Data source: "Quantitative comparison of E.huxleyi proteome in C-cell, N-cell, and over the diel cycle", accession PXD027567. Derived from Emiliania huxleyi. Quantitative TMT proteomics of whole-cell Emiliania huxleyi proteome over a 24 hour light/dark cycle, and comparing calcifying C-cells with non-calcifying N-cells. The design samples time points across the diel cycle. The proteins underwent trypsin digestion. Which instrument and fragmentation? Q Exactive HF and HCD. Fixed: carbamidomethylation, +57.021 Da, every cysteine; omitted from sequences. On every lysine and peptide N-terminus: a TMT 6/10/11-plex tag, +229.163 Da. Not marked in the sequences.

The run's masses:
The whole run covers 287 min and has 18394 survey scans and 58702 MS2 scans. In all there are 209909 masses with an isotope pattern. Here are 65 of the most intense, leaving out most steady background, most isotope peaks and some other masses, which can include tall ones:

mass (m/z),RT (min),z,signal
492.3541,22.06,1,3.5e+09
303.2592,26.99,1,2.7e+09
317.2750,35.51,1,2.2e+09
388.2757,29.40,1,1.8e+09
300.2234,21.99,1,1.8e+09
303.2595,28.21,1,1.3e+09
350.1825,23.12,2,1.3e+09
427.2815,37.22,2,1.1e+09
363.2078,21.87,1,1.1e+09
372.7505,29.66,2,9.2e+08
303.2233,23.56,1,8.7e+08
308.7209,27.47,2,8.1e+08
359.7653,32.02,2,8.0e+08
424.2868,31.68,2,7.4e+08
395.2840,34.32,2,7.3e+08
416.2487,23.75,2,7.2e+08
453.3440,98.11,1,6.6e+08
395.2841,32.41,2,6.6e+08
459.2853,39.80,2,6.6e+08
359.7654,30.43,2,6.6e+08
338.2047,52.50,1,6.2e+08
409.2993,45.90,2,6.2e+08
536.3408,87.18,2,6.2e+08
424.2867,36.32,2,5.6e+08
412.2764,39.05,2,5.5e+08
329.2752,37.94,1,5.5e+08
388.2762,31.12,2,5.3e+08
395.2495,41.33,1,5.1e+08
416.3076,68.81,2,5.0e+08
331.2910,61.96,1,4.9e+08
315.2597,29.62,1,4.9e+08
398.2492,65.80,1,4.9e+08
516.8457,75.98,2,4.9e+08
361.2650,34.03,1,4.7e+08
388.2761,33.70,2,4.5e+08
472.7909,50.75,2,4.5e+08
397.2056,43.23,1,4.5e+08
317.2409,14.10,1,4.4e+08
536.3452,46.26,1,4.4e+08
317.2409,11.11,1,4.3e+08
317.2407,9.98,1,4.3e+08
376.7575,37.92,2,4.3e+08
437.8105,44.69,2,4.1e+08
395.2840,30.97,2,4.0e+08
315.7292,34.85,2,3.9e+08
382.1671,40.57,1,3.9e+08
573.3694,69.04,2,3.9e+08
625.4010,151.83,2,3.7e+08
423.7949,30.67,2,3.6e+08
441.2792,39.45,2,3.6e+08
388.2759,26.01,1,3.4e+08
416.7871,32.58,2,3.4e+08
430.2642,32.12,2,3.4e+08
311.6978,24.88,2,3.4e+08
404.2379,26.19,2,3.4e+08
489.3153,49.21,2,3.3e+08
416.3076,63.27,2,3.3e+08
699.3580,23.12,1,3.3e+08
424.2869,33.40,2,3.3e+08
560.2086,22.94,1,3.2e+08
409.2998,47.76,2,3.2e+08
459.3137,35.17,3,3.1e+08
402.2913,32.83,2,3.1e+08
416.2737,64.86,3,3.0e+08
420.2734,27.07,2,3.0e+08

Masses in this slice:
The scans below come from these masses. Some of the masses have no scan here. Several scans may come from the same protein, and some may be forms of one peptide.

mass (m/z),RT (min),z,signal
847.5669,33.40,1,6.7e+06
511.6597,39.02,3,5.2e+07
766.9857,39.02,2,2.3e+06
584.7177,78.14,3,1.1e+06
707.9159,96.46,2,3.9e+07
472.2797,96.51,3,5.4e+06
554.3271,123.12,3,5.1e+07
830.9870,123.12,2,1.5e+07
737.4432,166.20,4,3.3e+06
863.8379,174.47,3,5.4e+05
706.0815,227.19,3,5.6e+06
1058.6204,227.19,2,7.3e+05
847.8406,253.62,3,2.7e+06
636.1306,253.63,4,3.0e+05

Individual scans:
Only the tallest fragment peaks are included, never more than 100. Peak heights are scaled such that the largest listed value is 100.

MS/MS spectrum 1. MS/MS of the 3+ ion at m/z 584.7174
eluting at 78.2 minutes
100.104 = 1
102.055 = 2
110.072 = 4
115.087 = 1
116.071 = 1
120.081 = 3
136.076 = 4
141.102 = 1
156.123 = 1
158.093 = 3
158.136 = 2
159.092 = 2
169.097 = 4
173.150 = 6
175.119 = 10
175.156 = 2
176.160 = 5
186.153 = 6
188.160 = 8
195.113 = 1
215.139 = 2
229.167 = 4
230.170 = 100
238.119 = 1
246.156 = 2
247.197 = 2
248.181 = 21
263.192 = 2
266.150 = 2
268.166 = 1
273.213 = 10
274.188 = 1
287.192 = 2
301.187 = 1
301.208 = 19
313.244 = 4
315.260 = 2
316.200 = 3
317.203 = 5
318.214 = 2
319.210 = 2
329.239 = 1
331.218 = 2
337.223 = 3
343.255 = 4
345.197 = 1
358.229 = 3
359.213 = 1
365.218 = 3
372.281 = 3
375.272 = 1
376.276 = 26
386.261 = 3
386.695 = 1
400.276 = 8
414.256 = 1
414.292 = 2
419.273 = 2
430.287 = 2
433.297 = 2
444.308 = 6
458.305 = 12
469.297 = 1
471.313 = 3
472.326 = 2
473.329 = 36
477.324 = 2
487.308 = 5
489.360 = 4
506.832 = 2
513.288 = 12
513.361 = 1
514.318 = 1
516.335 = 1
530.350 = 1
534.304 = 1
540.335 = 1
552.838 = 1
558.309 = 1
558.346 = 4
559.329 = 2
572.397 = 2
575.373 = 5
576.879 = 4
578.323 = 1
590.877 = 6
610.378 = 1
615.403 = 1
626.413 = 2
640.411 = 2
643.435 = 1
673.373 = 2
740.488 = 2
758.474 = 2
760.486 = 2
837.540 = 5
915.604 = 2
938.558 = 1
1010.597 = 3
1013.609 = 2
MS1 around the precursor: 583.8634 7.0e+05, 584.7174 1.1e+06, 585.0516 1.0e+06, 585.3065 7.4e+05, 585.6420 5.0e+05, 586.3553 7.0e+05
Peaks accounted for: 230.170 tag ion | 266.150 PPA internal | 268.166 PAV internal | 273.213 a1 | 301.208 b1 | 365.218 PPAV internal | 372.281 a2 | 376.276 y1 | 400.276 b2 | 419.273 y6(2+) | 458.305 b5(2+) | 469.297 b3-H2O | 473.329 y2 | 487.308 b3 | 506.832 b6(2+) | 516.335 SAK internal | 530.350 a4 | 540.335 b4-H2O | 558.346 b4 | 572.397 y3 | 590.877 b8(2+) | 615.403 VSAK internal | 626.413 y4-NH3 | 640.411 b9(2+) | 643.435 y4 | 740.488 y5 | 837.540 y6 | 915.604 b5
Call: AVSAKPPAVPK
Match confidence: firm
Not ruled out: none

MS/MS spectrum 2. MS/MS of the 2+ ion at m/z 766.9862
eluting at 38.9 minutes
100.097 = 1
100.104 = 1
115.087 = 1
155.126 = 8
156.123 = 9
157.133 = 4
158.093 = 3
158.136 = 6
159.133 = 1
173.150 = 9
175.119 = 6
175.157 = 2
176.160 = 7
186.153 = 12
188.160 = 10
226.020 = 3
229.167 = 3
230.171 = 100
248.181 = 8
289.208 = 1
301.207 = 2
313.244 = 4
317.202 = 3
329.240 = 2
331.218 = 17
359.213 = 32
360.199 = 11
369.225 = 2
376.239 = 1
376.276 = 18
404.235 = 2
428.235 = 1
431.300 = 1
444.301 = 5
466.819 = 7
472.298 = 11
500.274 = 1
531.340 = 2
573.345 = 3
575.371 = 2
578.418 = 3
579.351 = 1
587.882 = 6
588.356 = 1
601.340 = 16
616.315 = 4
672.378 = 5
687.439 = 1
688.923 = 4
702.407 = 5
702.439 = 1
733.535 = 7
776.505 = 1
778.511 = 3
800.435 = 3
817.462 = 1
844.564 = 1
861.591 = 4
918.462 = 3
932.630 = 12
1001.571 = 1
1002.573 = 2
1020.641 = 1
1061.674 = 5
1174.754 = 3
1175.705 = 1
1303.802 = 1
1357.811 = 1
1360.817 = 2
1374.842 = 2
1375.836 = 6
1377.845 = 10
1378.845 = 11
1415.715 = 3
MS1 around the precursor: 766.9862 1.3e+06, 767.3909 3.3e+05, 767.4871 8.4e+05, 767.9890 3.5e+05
Peaks accounted for: 230.171 tag ion | 331.218 a1 | 359.213 b1 | 376.276 y1 | 444.301 a2 | 466.819 y4(2+) | 472.298 b2 | 531.340 y5(2+) | 573.345 a3 | 579.351 b6(2+) | 587.882 y6(2+) | 601.340 b3 | 672.378 b4 | 733.535 y2 | 800.435 b5 | 844.564 y3-NH3 | 861.591 y3 | 932.630 y4 | 1061.674 y5 | 1174.754 y6
Call: ELEAQKK
Match confidence: firm
Not ruled out: none

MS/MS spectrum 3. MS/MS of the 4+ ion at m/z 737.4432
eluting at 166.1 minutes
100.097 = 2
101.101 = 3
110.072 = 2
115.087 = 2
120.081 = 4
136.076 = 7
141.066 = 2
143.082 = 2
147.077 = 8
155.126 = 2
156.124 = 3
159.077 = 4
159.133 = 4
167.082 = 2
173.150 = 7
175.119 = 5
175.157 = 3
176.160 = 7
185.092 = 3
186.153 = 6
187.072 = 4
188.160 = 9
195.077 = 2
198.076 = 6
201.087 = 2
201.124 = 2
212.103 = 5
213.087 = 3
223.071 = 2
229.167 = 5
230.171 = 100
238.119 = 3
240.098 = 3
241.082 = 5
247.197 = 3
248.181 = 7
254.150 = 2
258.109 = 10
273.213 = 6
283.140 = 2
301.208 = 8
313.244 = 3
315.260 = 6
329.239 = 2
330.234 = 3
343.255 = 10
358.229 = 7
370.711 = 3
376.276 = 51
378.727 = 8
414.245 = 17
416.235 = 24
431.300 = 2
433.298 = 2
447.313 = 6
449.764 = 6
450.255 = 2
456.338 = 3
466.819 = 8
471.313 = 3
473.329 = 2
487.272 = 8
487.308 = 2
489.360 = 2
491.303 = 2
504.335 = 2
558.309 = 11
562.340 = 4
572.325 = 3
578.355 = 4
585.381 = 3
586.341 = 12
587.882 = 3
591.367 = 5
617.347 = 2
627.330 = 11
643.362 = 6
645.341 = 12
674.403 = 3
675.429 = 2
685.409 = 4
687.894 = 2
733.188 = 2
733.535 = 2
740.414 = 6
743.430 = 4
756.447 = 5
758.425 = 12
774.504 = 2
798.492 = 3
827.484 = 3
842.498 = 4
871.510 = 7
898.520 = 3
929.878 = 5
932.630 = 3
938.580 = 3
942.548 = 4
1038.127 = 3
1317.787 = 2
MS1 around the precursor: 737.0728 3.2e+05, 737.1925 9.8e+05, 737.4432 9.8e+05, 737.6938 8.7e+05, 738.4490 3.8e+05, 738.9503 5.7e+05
Peaks accounted for: 230.171 tag ion | 258.109 DAA internal | 273.213 a1 | 301.208 b1 | 376.276 y1 | 416.235 b2 | 431.300 y3(2+) | 466.819 y4(2+) | 487.272 b3 | 558.309 b4 | 587.882 y6(2+) | 617.347 a5 | 627.330 b5-H2O | 645.341 b5 | 733.535 y2 | 740.414 b6-H2O | 758.425 b6 | 871.510 b7 | 932.630 y4 | 938.580 y10(2+) | 942.548 b8 | 1038.127 y12(2+)
Call: ADAASLIAQTNKELEAQKK selected as M+1
Match confidence: firm
Not ruled out: none

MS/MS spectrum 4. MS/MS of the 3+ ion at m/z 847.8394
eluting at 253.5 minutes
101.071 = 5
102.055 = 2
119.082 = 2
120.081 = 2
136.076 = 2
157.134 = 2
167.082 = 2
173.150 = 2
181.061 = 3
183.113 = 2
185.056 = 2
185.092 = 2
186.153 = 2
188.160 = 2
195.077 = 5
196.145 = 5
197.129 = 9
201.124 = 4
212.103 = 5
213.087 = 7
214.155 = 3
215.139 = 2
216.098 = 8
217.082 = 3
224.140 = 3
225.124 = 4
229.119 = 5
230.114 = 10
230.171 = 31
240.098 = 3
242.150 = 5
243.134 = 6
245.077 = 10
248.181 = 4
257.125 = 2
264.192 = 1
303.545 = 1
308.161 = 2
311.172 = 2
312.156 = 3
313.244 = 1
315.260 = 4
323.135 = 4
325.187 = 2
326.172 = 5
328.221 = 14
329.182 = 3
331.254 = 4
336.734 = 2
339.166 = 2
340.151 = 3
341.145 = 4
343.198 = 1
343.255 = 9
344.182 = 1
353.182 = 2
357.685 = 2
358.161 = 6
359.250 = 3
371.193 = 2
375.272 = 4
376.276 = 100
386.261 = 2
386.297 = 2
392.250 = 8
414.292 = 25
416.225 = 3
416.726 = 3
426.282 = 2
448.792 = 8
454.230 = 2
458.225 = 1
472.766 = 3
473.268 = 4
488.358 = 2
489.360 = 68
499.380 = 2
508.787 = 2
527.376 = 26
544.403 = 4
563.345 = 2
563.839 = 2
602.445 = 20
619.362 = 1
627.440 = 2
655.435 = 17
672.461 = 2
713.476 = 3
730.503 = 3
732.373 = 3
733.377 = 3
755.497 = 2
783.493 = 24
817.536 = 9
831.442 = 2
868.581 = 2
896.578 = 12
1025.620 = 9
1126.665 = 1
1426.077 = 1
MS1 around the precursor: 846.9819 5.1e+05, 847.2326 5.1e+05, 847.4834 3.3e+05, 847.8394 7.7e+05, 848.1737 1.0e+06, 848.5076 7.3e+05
Peaks accounted for: 101.071 imm Q | 102.055 imm E | 183.113 LS-H2O internal | 201.124 LS internal | 212.103 TQ-H2O internal | 214.155 LQ-CO internal | 215.139 LE-CO internal | 216.098 SQ internal | 217.082 DE-CO internal | 225.124 LE-H2O internal | 229.119 ID internal | 230.114 TQ internal | 230.171 tag ion | 242.150 LQ internal | 243.134 LE internal | 245.077 DE internal | 257.125 QQ internal | 311.172 LSQ-H2O internal | 315.260 a1 | 325.187 TQI-H2O internal | 326.172 LET-H2O internal | 329.182 LSQ internal | 340.151 IDE-H2O internal | 343.198 TQI internal | 343.255 b1 | 344.182 LET internal | 353.182 QLE-H2O internal | 358.161 IDE internal | 359.250 y1-NH3 | 371.193 QLE internal | 376.276 y1 | 386.297 a2 | 414.292 b2 | 458.225 TQID internal | 489.360 y2 | 499.380 a3 | 527.376 b3 | 602.445 y3 | 627.440 a4 | 655.435 b4 | 713.476 y4-NH3 | 730.503 y4 | 755.497 a5 | 783.493 b5 | 817.536 y5 | 868.581 a6 | 896.578 b6 | 1025.620 b7 | 1126.665 b8
Call: LALQQLETQIDELSQLIK
Match confidence: firm
Not ruled out: none

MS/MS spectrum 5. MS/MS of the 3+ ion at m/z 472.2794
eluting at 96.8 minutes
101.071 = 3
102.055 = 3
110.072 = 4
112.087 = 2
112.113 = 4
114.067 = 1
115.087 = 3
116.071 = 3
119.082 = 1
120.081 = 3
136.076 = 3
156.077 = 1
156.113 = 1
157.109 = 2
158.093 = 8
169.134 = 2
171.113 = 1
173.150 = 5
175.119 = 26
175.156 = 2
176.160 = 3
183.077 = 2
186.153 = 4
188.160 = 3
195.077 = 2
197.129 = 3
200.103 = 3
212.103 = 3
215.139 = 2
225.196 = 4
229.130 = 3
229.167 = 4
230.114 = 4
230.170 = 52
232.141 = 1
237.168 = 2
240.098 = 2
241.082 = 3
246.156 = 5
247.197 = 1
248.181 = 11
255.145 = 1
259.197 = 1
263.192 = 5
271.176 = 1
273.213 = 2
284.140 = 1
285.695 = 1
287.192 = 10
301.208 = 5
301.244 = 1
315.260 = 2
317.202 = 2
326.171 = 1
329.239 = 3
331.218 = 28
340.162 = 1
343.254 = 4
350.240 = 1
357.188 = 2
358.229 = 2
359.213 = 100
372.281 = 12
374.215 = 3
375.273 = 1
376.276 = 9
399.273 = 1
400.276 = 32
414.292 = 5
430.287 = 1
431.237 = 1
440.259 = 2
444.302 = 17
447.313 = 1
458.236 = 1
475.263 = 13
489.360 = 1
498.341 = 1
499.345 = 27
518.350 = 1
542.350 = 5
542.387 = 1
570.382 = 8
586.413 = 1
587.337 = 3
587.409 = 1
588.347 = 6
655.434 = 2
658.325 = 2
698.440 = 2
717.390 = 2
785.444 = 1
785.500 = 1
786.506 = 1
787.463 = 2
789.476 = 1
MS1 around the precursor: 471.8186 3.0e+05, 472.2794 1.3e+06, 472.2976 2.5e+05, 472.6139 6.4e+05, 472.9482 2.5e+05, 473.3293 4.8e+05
Peaks accounted for: 101.071 imm Q | 102.055 imm E | 112.087 imm R-NH3 | 157.109 y1-H2O | 158.093 y1-NH3 | 175.119 y1 | 229.130 y2-NH3 | 230.170 tag ion | 246.156 y2 | 259.197 a1 | 287.192 b1 | 357.188 y3-NH3 | 372.281 a2 | 374.215 y3 | 400.276 b2 | 458.236 y4-NH3 | 475.263 y4 | 499.345 b3 | 542.387 a4 | 570.382 b4 | 588.347 y5 | 698.440 b5 | 717.390 y6
Call: GIVAQEITQAR
Match confidence: firm
Not ruled out: none

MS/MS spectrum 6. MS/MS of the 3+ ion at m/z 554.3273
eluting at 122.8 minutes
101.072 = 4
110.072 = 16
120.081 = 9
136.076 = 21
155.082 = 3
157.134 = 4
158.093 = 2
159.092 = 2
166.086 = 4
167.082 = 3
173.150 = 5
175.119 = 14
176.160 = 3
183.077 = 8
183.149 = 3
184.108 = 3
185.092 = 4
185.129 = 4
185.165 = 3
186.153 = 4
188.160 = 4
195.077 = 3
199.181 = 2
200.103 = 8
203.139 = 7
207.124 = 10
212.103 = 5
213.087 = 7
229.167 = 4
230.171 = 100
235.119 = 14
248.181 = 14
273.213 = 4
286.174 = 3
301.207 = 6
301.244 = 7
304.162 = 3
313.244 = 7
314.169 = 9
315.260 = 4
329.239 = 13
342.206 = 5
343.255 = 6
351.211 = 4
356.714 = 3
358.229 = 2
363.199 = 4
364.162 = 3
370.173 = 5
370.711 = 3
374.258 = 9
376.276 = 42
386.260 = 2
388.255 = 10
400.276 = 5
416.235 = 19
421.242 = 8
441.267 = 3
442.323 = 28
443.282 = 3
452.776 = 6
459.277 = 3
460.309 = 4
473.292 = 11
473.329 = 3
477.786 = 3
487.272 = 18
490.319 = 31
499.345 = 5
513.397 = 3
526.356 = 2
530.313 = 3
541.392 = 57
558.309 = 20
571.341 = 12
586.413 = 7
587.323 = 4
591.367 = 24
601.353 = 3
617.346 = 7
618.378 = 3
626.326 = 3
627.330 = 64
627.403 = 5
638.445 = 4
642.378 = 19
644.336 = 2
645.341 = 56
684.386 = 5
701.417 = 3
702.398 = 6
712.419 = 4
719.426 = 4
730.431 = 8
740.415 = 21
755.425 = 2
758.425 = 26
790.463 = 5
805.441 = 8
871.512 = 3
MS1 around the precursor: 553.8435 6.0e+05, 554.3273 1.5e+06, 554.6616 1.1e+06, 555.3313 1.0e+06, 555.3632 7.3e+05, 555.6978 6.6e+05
Peaks accounted for: 101.072 imm Q | 230.171 tag ion | 273.213 a1 | 301.207 b1 | 351.211 y4-H2O(2+) | 376.276 y1 | 416.235 b2 | 459.277 a3 | 473.292 y2-NH3 | 487.272 b3 | 490.319 y2 | 530.313 a4 | 558.309 b4 | 591.367 y3 | 617.346 a5 | 627.330 b5-H2O | 645.341 b5 | 701.417 y4-H2O | 702.398 y4-NH3 | 719.426 y4 | 730.431 a6 | 740.415 b6-H2O | 758.425 b6 | 790.463 y5 | 871.512 b7
Call: ADAASLIAQTNK
Match confidence: firm
Not ruled out: none

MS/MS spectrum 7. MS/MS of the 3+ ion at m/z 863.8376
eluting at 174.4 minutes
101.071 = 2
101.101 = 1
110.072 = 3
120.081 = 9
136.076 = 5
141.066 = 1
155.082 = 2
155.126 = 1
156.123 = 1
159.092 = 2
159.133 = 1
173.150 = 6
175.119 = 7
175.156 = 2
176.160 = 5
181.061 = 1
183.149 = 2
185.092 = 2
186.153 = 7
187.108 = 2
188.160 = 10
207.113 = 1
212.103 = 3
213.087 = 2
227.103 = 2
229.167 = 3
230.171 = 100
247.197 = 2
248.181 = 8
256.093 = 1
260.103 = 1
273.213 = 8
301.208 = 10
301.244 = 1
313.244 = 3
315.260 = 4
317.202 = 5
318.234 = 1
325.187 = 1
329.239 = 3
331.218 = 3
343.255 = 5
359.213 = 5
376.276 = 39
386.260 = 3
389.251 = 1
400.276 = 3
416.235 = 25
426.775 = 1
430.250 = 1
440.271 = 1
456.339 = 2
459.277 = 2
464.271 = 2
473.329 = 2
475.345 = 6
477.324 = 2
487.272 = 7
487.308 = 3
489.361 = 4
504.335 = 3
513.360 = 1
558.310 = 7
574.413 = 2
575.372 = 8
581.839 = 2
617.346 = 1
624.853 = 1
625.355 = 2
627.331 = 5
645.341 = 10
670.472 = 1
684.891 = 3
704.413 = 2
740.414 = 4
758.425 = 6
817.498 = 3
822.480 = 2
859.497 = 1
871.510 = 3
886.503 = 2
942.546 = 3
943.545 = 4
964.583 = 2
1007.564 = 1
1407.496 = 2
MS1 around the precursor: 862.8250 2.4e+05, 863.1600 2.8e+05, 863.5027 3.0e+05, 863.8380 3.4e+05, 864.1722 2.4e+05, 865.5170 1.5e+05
Peaks accounted for: 101.071 imm Q | 230.171 tag ion | 273.213 a1 | 301.208 b1 | 376.276 y1 | 416.235 b2 | 459.277 a3 | 487.272 b3 | 487.308 y2-NH3 | 504.335 y2 | 558.310 b4 | 575.372 y3 | 617.346 a5 | 627.331 b5-H2O | 645.341 b5 | 704.413 y4 | 740.414 b6-H2O | 758.425 b6 | 817.498 y5 | 859.497 y11(2+) | 871.510 b7 | 886.503 b13(2+) | 942.546 b8 | 943.545 b8 isotope | 1007.564 b15(2+)
Call: ADAASLIAQTNKELEAQK selected as M+1
Match confidence: firm
Not ruled out: none

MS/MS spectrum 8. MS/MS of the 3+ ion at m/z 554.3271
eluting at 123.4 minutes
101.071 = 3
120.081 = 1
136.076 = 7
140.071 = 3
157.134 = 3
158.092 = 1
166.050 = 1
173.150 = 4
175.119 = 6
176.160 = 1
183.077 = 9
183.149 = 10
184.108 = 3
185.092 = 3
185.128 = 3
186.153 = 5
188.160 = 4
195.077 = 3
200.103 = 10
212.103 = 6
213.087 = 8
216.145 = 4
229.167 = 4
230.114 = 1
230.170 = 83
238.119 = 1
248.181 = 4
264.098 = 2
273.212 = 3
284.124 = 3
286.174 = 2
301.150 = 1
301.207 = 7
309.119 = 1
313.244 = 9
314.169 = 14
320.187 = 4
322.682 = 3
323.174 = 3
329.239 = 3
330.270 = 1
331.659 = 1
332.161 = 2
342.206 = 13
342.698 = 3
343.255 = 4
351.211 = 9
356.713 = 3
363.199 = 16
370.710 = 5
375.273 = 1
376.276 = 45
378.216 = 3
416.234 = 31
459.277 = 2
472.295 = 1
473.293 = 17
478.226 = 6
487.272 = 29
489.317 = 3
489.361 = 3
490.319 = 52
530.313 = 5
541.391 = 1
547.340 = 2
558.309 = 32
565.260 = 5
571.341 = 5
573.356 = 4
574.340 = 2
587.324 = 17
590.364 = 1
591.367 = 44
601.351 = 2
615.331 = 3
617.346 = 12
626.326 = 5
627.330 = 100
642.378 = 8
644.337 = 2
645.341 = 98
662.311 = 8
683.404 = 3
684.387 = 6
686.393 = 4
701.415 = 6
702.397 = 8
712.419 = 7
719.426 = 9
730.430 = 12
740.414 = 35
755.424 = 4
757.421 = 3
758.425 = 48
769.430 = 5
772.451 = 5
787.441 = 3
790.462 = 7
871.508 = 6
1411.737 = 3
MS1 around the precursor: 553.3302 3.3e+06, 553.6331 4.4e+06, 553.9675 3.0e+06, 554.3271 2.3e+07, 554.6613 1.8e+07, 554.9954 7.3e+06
Same precursor as scan 6. Recurring here: that scan's b5, b6, b7, y1, y2, y3, y4 and y5.
Peaks accounted for: 101.071 imm Q | 157.134 IA-CO internal | 185.128 IA internal | 200.103 AQ internal | 212.103 QT-H2O internal | 230.114 QT internal | 230.170 tag ion | 273.212 a1 | 301.150 AQT internal | 301.207 b1 | 351.211 y4-H2O(2+) | 376.276 y1 | 416.234 b2 | 459.277 a3 | 473.293 y2-NH3 | 487.272 b3 | 490.319 y2 | 530.313 a4 | 558.309 b4 | 573.356 y3-H2O | 574.340 y3-NH3 | 591.367 y3 | 617.346 a5 | 627.330 b5-H2O | 645.341 b5 | 701.415 y4-H2O | 702.397 y4-NH3 | 719.426 y4 | 730.430 a6 | 740.414 b6-H2O | 758.425 b6 | 772.451 y5-H2O | 790.462 y5 | 871.508 b7
Call: ADAASLIAQTNK
Match confidence: firm
Not ruled out: none

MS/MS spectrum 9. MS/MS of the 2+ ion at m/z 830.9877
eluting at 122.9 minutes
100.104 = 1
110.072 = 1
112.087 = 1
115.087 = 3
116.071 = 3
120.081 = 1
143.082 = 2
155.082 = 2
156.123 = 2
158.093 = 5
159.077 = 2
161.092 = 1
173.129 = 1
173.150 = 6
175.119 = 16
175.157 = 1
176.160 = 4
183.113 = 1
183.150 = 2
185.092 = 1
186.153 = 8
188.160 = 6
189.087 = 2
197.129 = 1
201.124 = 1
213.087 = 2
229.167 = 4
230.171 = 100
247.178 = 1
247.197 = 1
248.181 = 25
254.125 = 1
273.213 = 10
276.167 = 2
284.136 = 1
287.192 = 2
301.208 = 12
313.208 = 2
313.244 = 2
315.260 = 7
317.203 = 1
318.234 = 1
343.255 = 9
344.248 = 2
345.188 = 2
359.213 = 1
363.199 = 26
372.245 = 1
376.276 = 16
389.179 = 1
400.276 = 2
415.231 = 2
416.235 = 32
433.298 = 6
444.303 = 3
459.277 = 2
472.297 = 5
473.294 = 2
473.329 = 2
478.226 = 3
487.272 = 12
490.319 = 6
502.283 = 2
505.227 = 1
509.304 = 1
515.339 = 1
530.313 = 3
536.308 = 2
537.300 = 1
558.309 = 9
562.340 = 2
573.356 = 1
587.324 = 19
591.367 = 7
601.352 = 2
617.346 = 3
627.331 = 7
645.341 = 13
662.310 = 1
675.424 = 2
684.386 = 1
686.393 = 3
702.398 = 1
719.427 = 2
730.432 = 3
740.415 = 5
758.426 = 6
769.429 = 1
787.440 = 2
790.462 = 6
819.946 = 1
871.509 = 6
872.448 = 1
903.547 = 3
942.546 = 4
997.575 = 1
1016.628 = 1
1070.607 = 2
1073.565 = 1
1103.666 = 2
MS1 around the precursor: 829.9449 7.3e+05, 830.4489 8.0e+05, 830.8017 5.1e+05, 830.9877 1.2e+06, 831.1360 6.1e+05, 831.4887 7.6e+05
Same neutral mass as scan 6, in a different charge state and at about the same time. Recurring here: scan 6's b5, b6, b7, y1, y2, y3, y4 and y5.
Peaks accounted for: 230.171 tag ion | 273.213 a1 | 301.208 b1 | 376.276 y1 | 416.235 b2 | 459.277 a3 | 473.294 y2-NH3 | 487.272 b3 | 490.319 y2 | 530.313 a4 | 558.309 b4 | 573.356 y3-H2O | 591.367 y3 | 617.346 a5 | 627.331 b5-H2O | 645.341 b5 | 702.398 y4-NH3 | 719.427 y4 | 730.432 a6 | 740.415 b6-H2O | 758.426 b6 | 790.462 y5 | 871.509 b7 | 903.547 y6 | 942.546 b8 | 1016.628 y7 | 1070.607 b9 | 1103.666 y8
Call: ADAASLIAQTNK
Match confidence: firm
Not ruled out: none
Probably mixed in: IEDVTPIPSDSTR (2+, m/z 829.95): 175.119 y1 | 276.167 y2 | 363.199 y3 | 472.297 b2 | 478.226 y4 | 587.324 b3 | 662.310 y6 | 686.393 b4 | 787.440 b5 | 872.448 y8 | 997.575 b7

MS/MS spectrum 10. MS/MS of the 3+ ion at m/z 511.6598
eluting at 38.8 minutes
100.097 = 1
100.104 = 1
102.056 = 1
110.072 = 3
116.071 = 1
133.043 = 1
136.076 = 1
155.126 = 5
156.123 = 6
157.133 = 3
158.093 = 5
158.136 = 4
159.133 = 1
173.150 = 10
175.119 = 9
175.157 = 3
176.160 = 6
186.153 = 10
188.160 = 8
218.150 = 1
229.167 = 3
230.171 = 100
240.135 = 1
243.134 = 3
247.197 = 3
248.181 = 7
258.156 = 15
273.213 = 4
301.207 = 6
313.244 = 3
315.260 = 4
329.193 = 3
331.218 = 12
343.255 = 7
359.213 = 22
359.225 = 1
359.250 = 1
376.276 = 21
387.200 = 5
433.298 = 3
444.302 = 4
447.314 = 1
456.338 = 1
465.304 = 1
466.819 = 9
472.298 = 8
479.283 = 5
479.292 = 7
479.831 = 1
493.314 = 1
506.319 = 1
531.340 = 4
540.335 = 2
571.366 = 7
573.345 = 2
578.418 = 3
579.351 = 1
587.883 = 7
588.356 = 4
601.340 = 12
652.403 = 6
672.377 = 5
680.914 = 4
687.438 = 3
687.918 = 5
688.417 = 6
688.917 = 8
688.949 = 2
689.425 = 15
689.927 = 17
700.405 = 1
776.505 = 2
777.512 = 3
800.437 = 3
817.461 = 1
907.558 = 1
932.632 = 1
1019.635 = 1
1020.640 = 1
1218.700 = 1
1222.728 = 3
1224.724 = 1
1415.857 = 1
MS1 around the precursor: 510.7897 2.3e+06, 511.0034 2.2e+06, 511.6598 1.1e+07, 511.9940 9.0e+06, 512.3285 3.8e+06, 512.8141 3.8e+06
Same neutral mass as scan 2, at another charge and at about the same time. Shared peaks include scan 2's b4, b5, b6(2+), y1, y4, y4(2+), y5(2+) and y6(2+).
Peaks accounted for: 102.056 imm E | 230.171 tag ion | 331.218 a1 | 359.213 b1 | 359.250 y1-NH3 | 376.276 y1 | 444.302 a2 | 466.819 y4(2+) | 472.298 b2 | 531.340 y5(2+) | 573.345 a3 | 579.351 b6(2+) | 587.883 y6(2+) | 601.340 b3 | 672.377 b4 | 800.437 b5 | 932.632 y4
Call: ELEAQKK
Match confidence: firm
Not ruled out: none

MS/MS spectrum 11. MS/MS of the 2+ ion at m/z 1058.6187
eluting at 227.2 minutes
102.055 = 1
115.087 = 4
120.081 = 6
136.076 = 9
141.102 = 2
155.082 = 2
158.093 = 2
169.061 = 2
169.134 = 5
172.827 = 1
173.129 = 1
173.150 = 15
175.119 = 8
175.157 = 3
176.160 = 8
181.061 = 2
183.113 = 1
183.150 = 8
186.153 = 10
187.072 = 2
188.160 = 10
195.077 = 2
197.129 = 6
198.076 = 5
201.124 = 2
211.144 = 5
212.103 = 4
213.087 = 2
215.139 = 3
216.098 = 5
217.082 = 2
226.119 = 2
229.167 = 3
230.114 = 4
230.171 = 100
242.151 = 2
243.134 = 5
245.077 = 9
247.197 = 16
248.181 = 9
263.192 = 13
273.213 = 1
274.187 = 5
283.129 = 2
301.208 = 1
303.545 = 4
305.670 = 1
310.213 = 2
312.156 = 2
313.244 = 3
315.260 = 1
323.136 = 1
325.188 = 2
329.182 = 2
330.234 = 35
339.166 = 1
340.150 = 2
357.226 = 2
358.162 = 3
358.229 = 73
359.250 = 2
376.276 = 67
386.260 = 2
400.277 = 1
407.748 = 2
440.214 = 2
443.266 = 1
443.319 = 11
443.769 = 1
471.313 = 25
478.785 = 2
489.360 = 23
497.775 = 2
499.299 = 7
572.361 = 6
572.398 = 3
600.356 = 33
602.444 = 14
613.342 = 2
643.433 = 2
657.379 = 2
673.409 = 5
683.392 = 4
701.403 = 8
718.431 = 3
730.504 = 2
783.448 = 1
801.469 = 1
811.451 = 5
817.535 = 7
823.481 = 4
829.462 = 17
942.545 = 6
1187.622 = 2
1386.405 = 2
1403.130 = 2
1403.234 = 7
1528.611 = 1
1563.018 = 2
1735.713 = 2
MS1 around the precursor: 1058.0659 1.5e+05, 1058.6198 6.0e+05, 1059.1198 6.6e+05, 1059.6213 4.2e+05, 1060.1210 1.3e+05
Compared with scan 4, the neutral mass is about 425.27 Da lighter. Shared peaks include that scan's y1, y2, y3, y4 and y5. Moved by the same mass: scan 4's b5 to 358.229 (b1 here), b6 to 471.313 (b2 here), b7 to 600.356 (b3 here), b8 to 701.403 (b4 here).
Peaks accounted for: 102.055 imm E | 173.129 LS-CO internal | 183.113 LS-H2O internal | 201.124 LS internal | 212.103 TQ-H2O internal | 215.139 LE-CO internal | 216.098 SQ internal | 217.082 DE-CO internal | 230.114 TQ internal | 230.171 tag ion | 242.151 QI internal | 243.134 LE internal | 245.077 DE internal | 329.182 LSQ internal | 330.234 a1 | 340.150 IDE-H2O internal | 358.162 IDE internal | 358.229 b1 | 359.250 y1-NH3 | 376.276 y1 | 443.319 a2 | 471.313 b2 | 489.360 y2 | 572.361 a3 | 600.356 b3 | 602.444 y3 | 673.409 a4 | 683.392 b4-H2O | 701.403 b4 | 730.504 y4 | 801.469 a5 | 811.451 b5-H2O | 817.535 y5 | 829.462 b5 | 942.545 b6
Call: QLETQIDELSQLIK
Match confidence: firm
Not ruled out: none

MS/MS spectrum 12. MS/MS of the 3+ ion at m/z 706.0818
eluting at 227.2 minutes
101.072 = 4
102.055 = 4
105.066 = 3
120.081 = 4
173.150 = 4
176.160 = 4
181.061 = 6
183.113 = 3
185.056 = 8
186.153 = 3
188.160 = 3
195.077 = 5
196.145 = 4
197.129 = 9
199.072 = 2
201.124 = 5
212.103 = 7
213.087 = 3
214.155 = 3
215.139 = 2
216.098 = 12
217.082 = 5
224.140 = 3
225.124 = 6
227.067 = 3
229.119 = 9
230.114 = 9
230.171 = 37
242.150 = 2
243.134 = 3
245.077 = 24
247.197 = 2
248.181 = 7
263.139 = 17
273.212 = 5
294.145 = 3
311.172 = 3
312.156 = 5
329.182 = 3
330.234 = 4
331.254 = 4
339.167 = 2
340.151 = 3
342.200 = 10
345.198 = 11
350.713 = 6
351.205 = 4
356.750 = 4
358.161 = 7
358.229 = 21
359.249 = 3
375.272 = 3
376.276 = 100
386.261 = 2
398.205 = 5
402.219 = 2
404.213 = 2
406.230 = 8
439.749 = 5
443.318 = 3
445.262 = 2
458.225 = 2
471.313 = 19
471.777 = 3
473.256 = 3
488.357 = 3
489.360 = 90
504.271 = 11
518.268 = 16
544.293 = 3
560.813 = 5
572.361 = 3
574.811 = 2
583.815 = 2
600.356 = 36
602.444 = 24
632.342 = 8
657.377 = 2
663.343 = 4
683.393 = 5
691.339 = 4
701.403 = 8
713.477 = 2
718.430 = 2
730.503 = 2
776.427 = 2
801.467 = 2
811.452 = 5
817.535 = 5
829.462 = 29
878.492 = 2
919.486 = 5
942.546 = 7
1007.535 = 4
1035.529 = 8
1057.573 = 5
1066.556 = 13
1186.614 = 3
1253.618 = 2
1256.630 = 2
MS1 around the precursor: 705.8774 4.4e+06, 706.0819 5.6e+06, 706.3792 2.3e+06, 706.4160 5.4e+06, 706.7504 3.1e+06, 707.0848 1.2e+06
Same neutral mass as scan 11, in a different charge state and at about the same time. Shared peaks include scan 11's b4, b5, b6, y1, y2, y3, y4 and y5.
Peaks accounted for: 101.072 imm Q | 102.055 imm E | 183.113 LS-H2O internal | 201.124 LS internal | 212.103 TQ-H2O internal | 214.155 QI-CO internal | 215.139 LE-CO internal | 216.098 SQ internal | 217.082 DE-CO internal | 225.124 LE-H2O internal | 227.067 DE-H2O internal | 229.119 ID internal | 230.114 TQ internal | 230.171 tag ion | 242.150 QI internal | 243.134 LE internal | 245.077 DE internal | 311.172 LSQ-H2O internal | 329.182 LSQ internal | 330.234 a1 | 340.151 IDE-H2O internal | 358.161 IDE internal | 358.229 b1 | 359.249 y1-NH3 | 376.276 y1 | 443.318 a2 | 458.225 TQID internal | 471.313 b2 | 489.360 y2 | 572.361 a3 | 600.356 b3 | 602.444 y3 | 683.393 b4-H2O | 701.403 b4 | 713.477 y4-NH3 | 730.503 y4 | 801.467 a5 | 811.452 b5-H2O | 817.535 y5 | 829.462 b5 | 942.546 b6 | 1057.573 b7 | 1186.614 b8
Call: QLETQIDELSQLIK
Match confidence: firm
Not ruled out: none

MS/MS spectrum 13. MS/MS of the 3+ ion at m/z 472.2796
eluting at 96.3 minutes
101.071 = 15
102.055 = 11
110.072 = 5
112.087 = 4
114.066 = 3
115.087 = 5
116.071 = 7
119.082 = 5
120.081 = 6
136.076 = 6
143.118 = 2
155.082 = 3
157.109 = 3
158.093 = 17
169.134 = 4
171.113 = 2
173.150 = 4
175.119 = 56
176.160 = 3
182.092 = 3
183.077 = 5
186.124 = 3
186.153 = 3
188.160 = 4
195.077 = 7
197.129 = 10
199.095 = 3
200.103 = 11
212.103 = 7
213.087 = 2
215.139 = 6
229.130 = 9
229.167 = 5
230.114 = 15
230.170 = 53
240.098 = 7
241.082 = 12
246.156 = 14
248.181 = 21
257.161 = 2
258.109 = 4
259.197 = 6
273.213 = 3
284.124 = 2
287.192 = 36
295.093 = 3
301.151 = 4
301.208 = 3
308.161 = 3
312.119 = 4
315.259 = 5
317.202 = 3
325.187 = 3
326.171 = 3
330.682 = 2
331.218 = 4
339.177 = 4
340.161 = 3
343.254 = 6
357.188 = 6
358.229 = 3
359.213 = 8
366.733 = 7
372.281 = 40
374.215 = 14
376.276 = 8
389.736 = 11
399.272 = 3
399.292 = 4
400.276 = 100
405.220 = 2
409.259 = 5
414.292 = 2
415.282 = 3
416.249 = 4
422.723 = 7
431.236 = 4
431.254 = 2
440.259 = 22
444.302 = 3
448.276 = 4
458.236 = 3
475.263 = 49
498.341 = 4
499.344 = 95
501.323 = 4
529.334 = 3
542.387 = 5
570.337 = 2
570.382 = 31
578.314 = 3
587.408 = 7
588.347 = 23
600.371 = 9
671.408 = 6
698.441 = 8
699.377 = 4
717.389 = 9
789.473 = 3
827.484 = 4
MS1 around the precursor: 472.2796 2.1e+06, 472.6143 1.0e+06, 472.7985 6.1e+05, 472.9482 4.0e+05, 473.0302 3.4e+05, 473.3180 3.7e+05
Same precursor as scan 5. Shared peaks include that scan's b4, b5, y1, y2, y3, y4, y5 and y6.
Peaks accounted for: 101.071 imm Q | 102.055 imm E | 112.087 imm R-NH3 | 143.118 VA-CO internal | 157.109 y1-H2O | 158.093 y1-NH3 | 171.113 VA internal | 175.119 y1 | 197.129 IT-H2O internal | 200.103 AQ internal | 212.103 TQ-H2O internal | 215.139 IT internal | 229.130 y2-NH3 | 230.114 TQ internal | 230.170 tag ion | 240.098 QE-H2O internal | 246.156 y2 | 258.109 QE internal | 259.197 a1 | 287.192 b1 | 301.151 TQA internal | 357.188 y3-NH3 | 372.281 a2 | 374.215 y3 | 400.276 b2 | 458.236 y4-NH3 | 475.263 y4 | 499.344 b3 | 542.387 a4 | 570.337 y5-H2O | 570.382 b4 | 588.347 y5 | 698.441 b5 | 699.377 y6-H2O | 717.389 y6 | 827.484 b6
Call: GIVAQEITQAR
Match confidence: firm
Not ruled out: none

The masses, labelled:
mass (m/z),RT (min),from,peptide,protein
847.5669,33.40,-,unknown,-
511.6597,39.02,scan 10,ELEAQKK,atpF2
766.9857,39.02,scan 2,ELEAQKK,atpF2
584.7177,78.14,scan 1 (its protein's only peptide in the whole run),AVSAKPPAVPK,Major facilitator superfamily (MFS) profile domain-containing protein (R1G1B7) (rests on one peptide)
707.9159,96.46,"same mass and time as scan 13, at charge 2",GIVAQEITQAR,atpF2
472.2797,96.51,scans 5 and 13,GIVAQEITQAR,atpF2
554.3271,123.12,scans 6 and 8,ADAASLIAQTNK,atpF2
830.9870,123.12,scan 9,ADAASLIAQTNK,atpF2
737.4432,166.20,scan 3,ADAASLIAQTNKELEAQKK selected as M+1,atpF2
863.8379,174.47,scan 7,ADAASLIAQTNKELEAQK selected as M+1,atpF2
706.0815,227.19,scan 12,QLETQIDELSQLIK,atpF2
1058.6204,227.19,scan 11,QLETQIDELSQLIK,atpF2
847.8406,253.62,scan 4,LALQQLETQIDELSQLIK,atpF2
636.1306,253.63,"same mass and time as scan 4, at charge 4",LALQQLETQIDELSQLIK,atpF2

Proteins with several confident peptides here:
- Scans 2, 3, 4, 5, 6, 7, 8, 9, 10, 11, 12 and 13: 7 peptides of ATP synthase subunit b', chloroplastic (atpF2, Q4G3A0). These scans cover residues 106-153 of its 162 residues.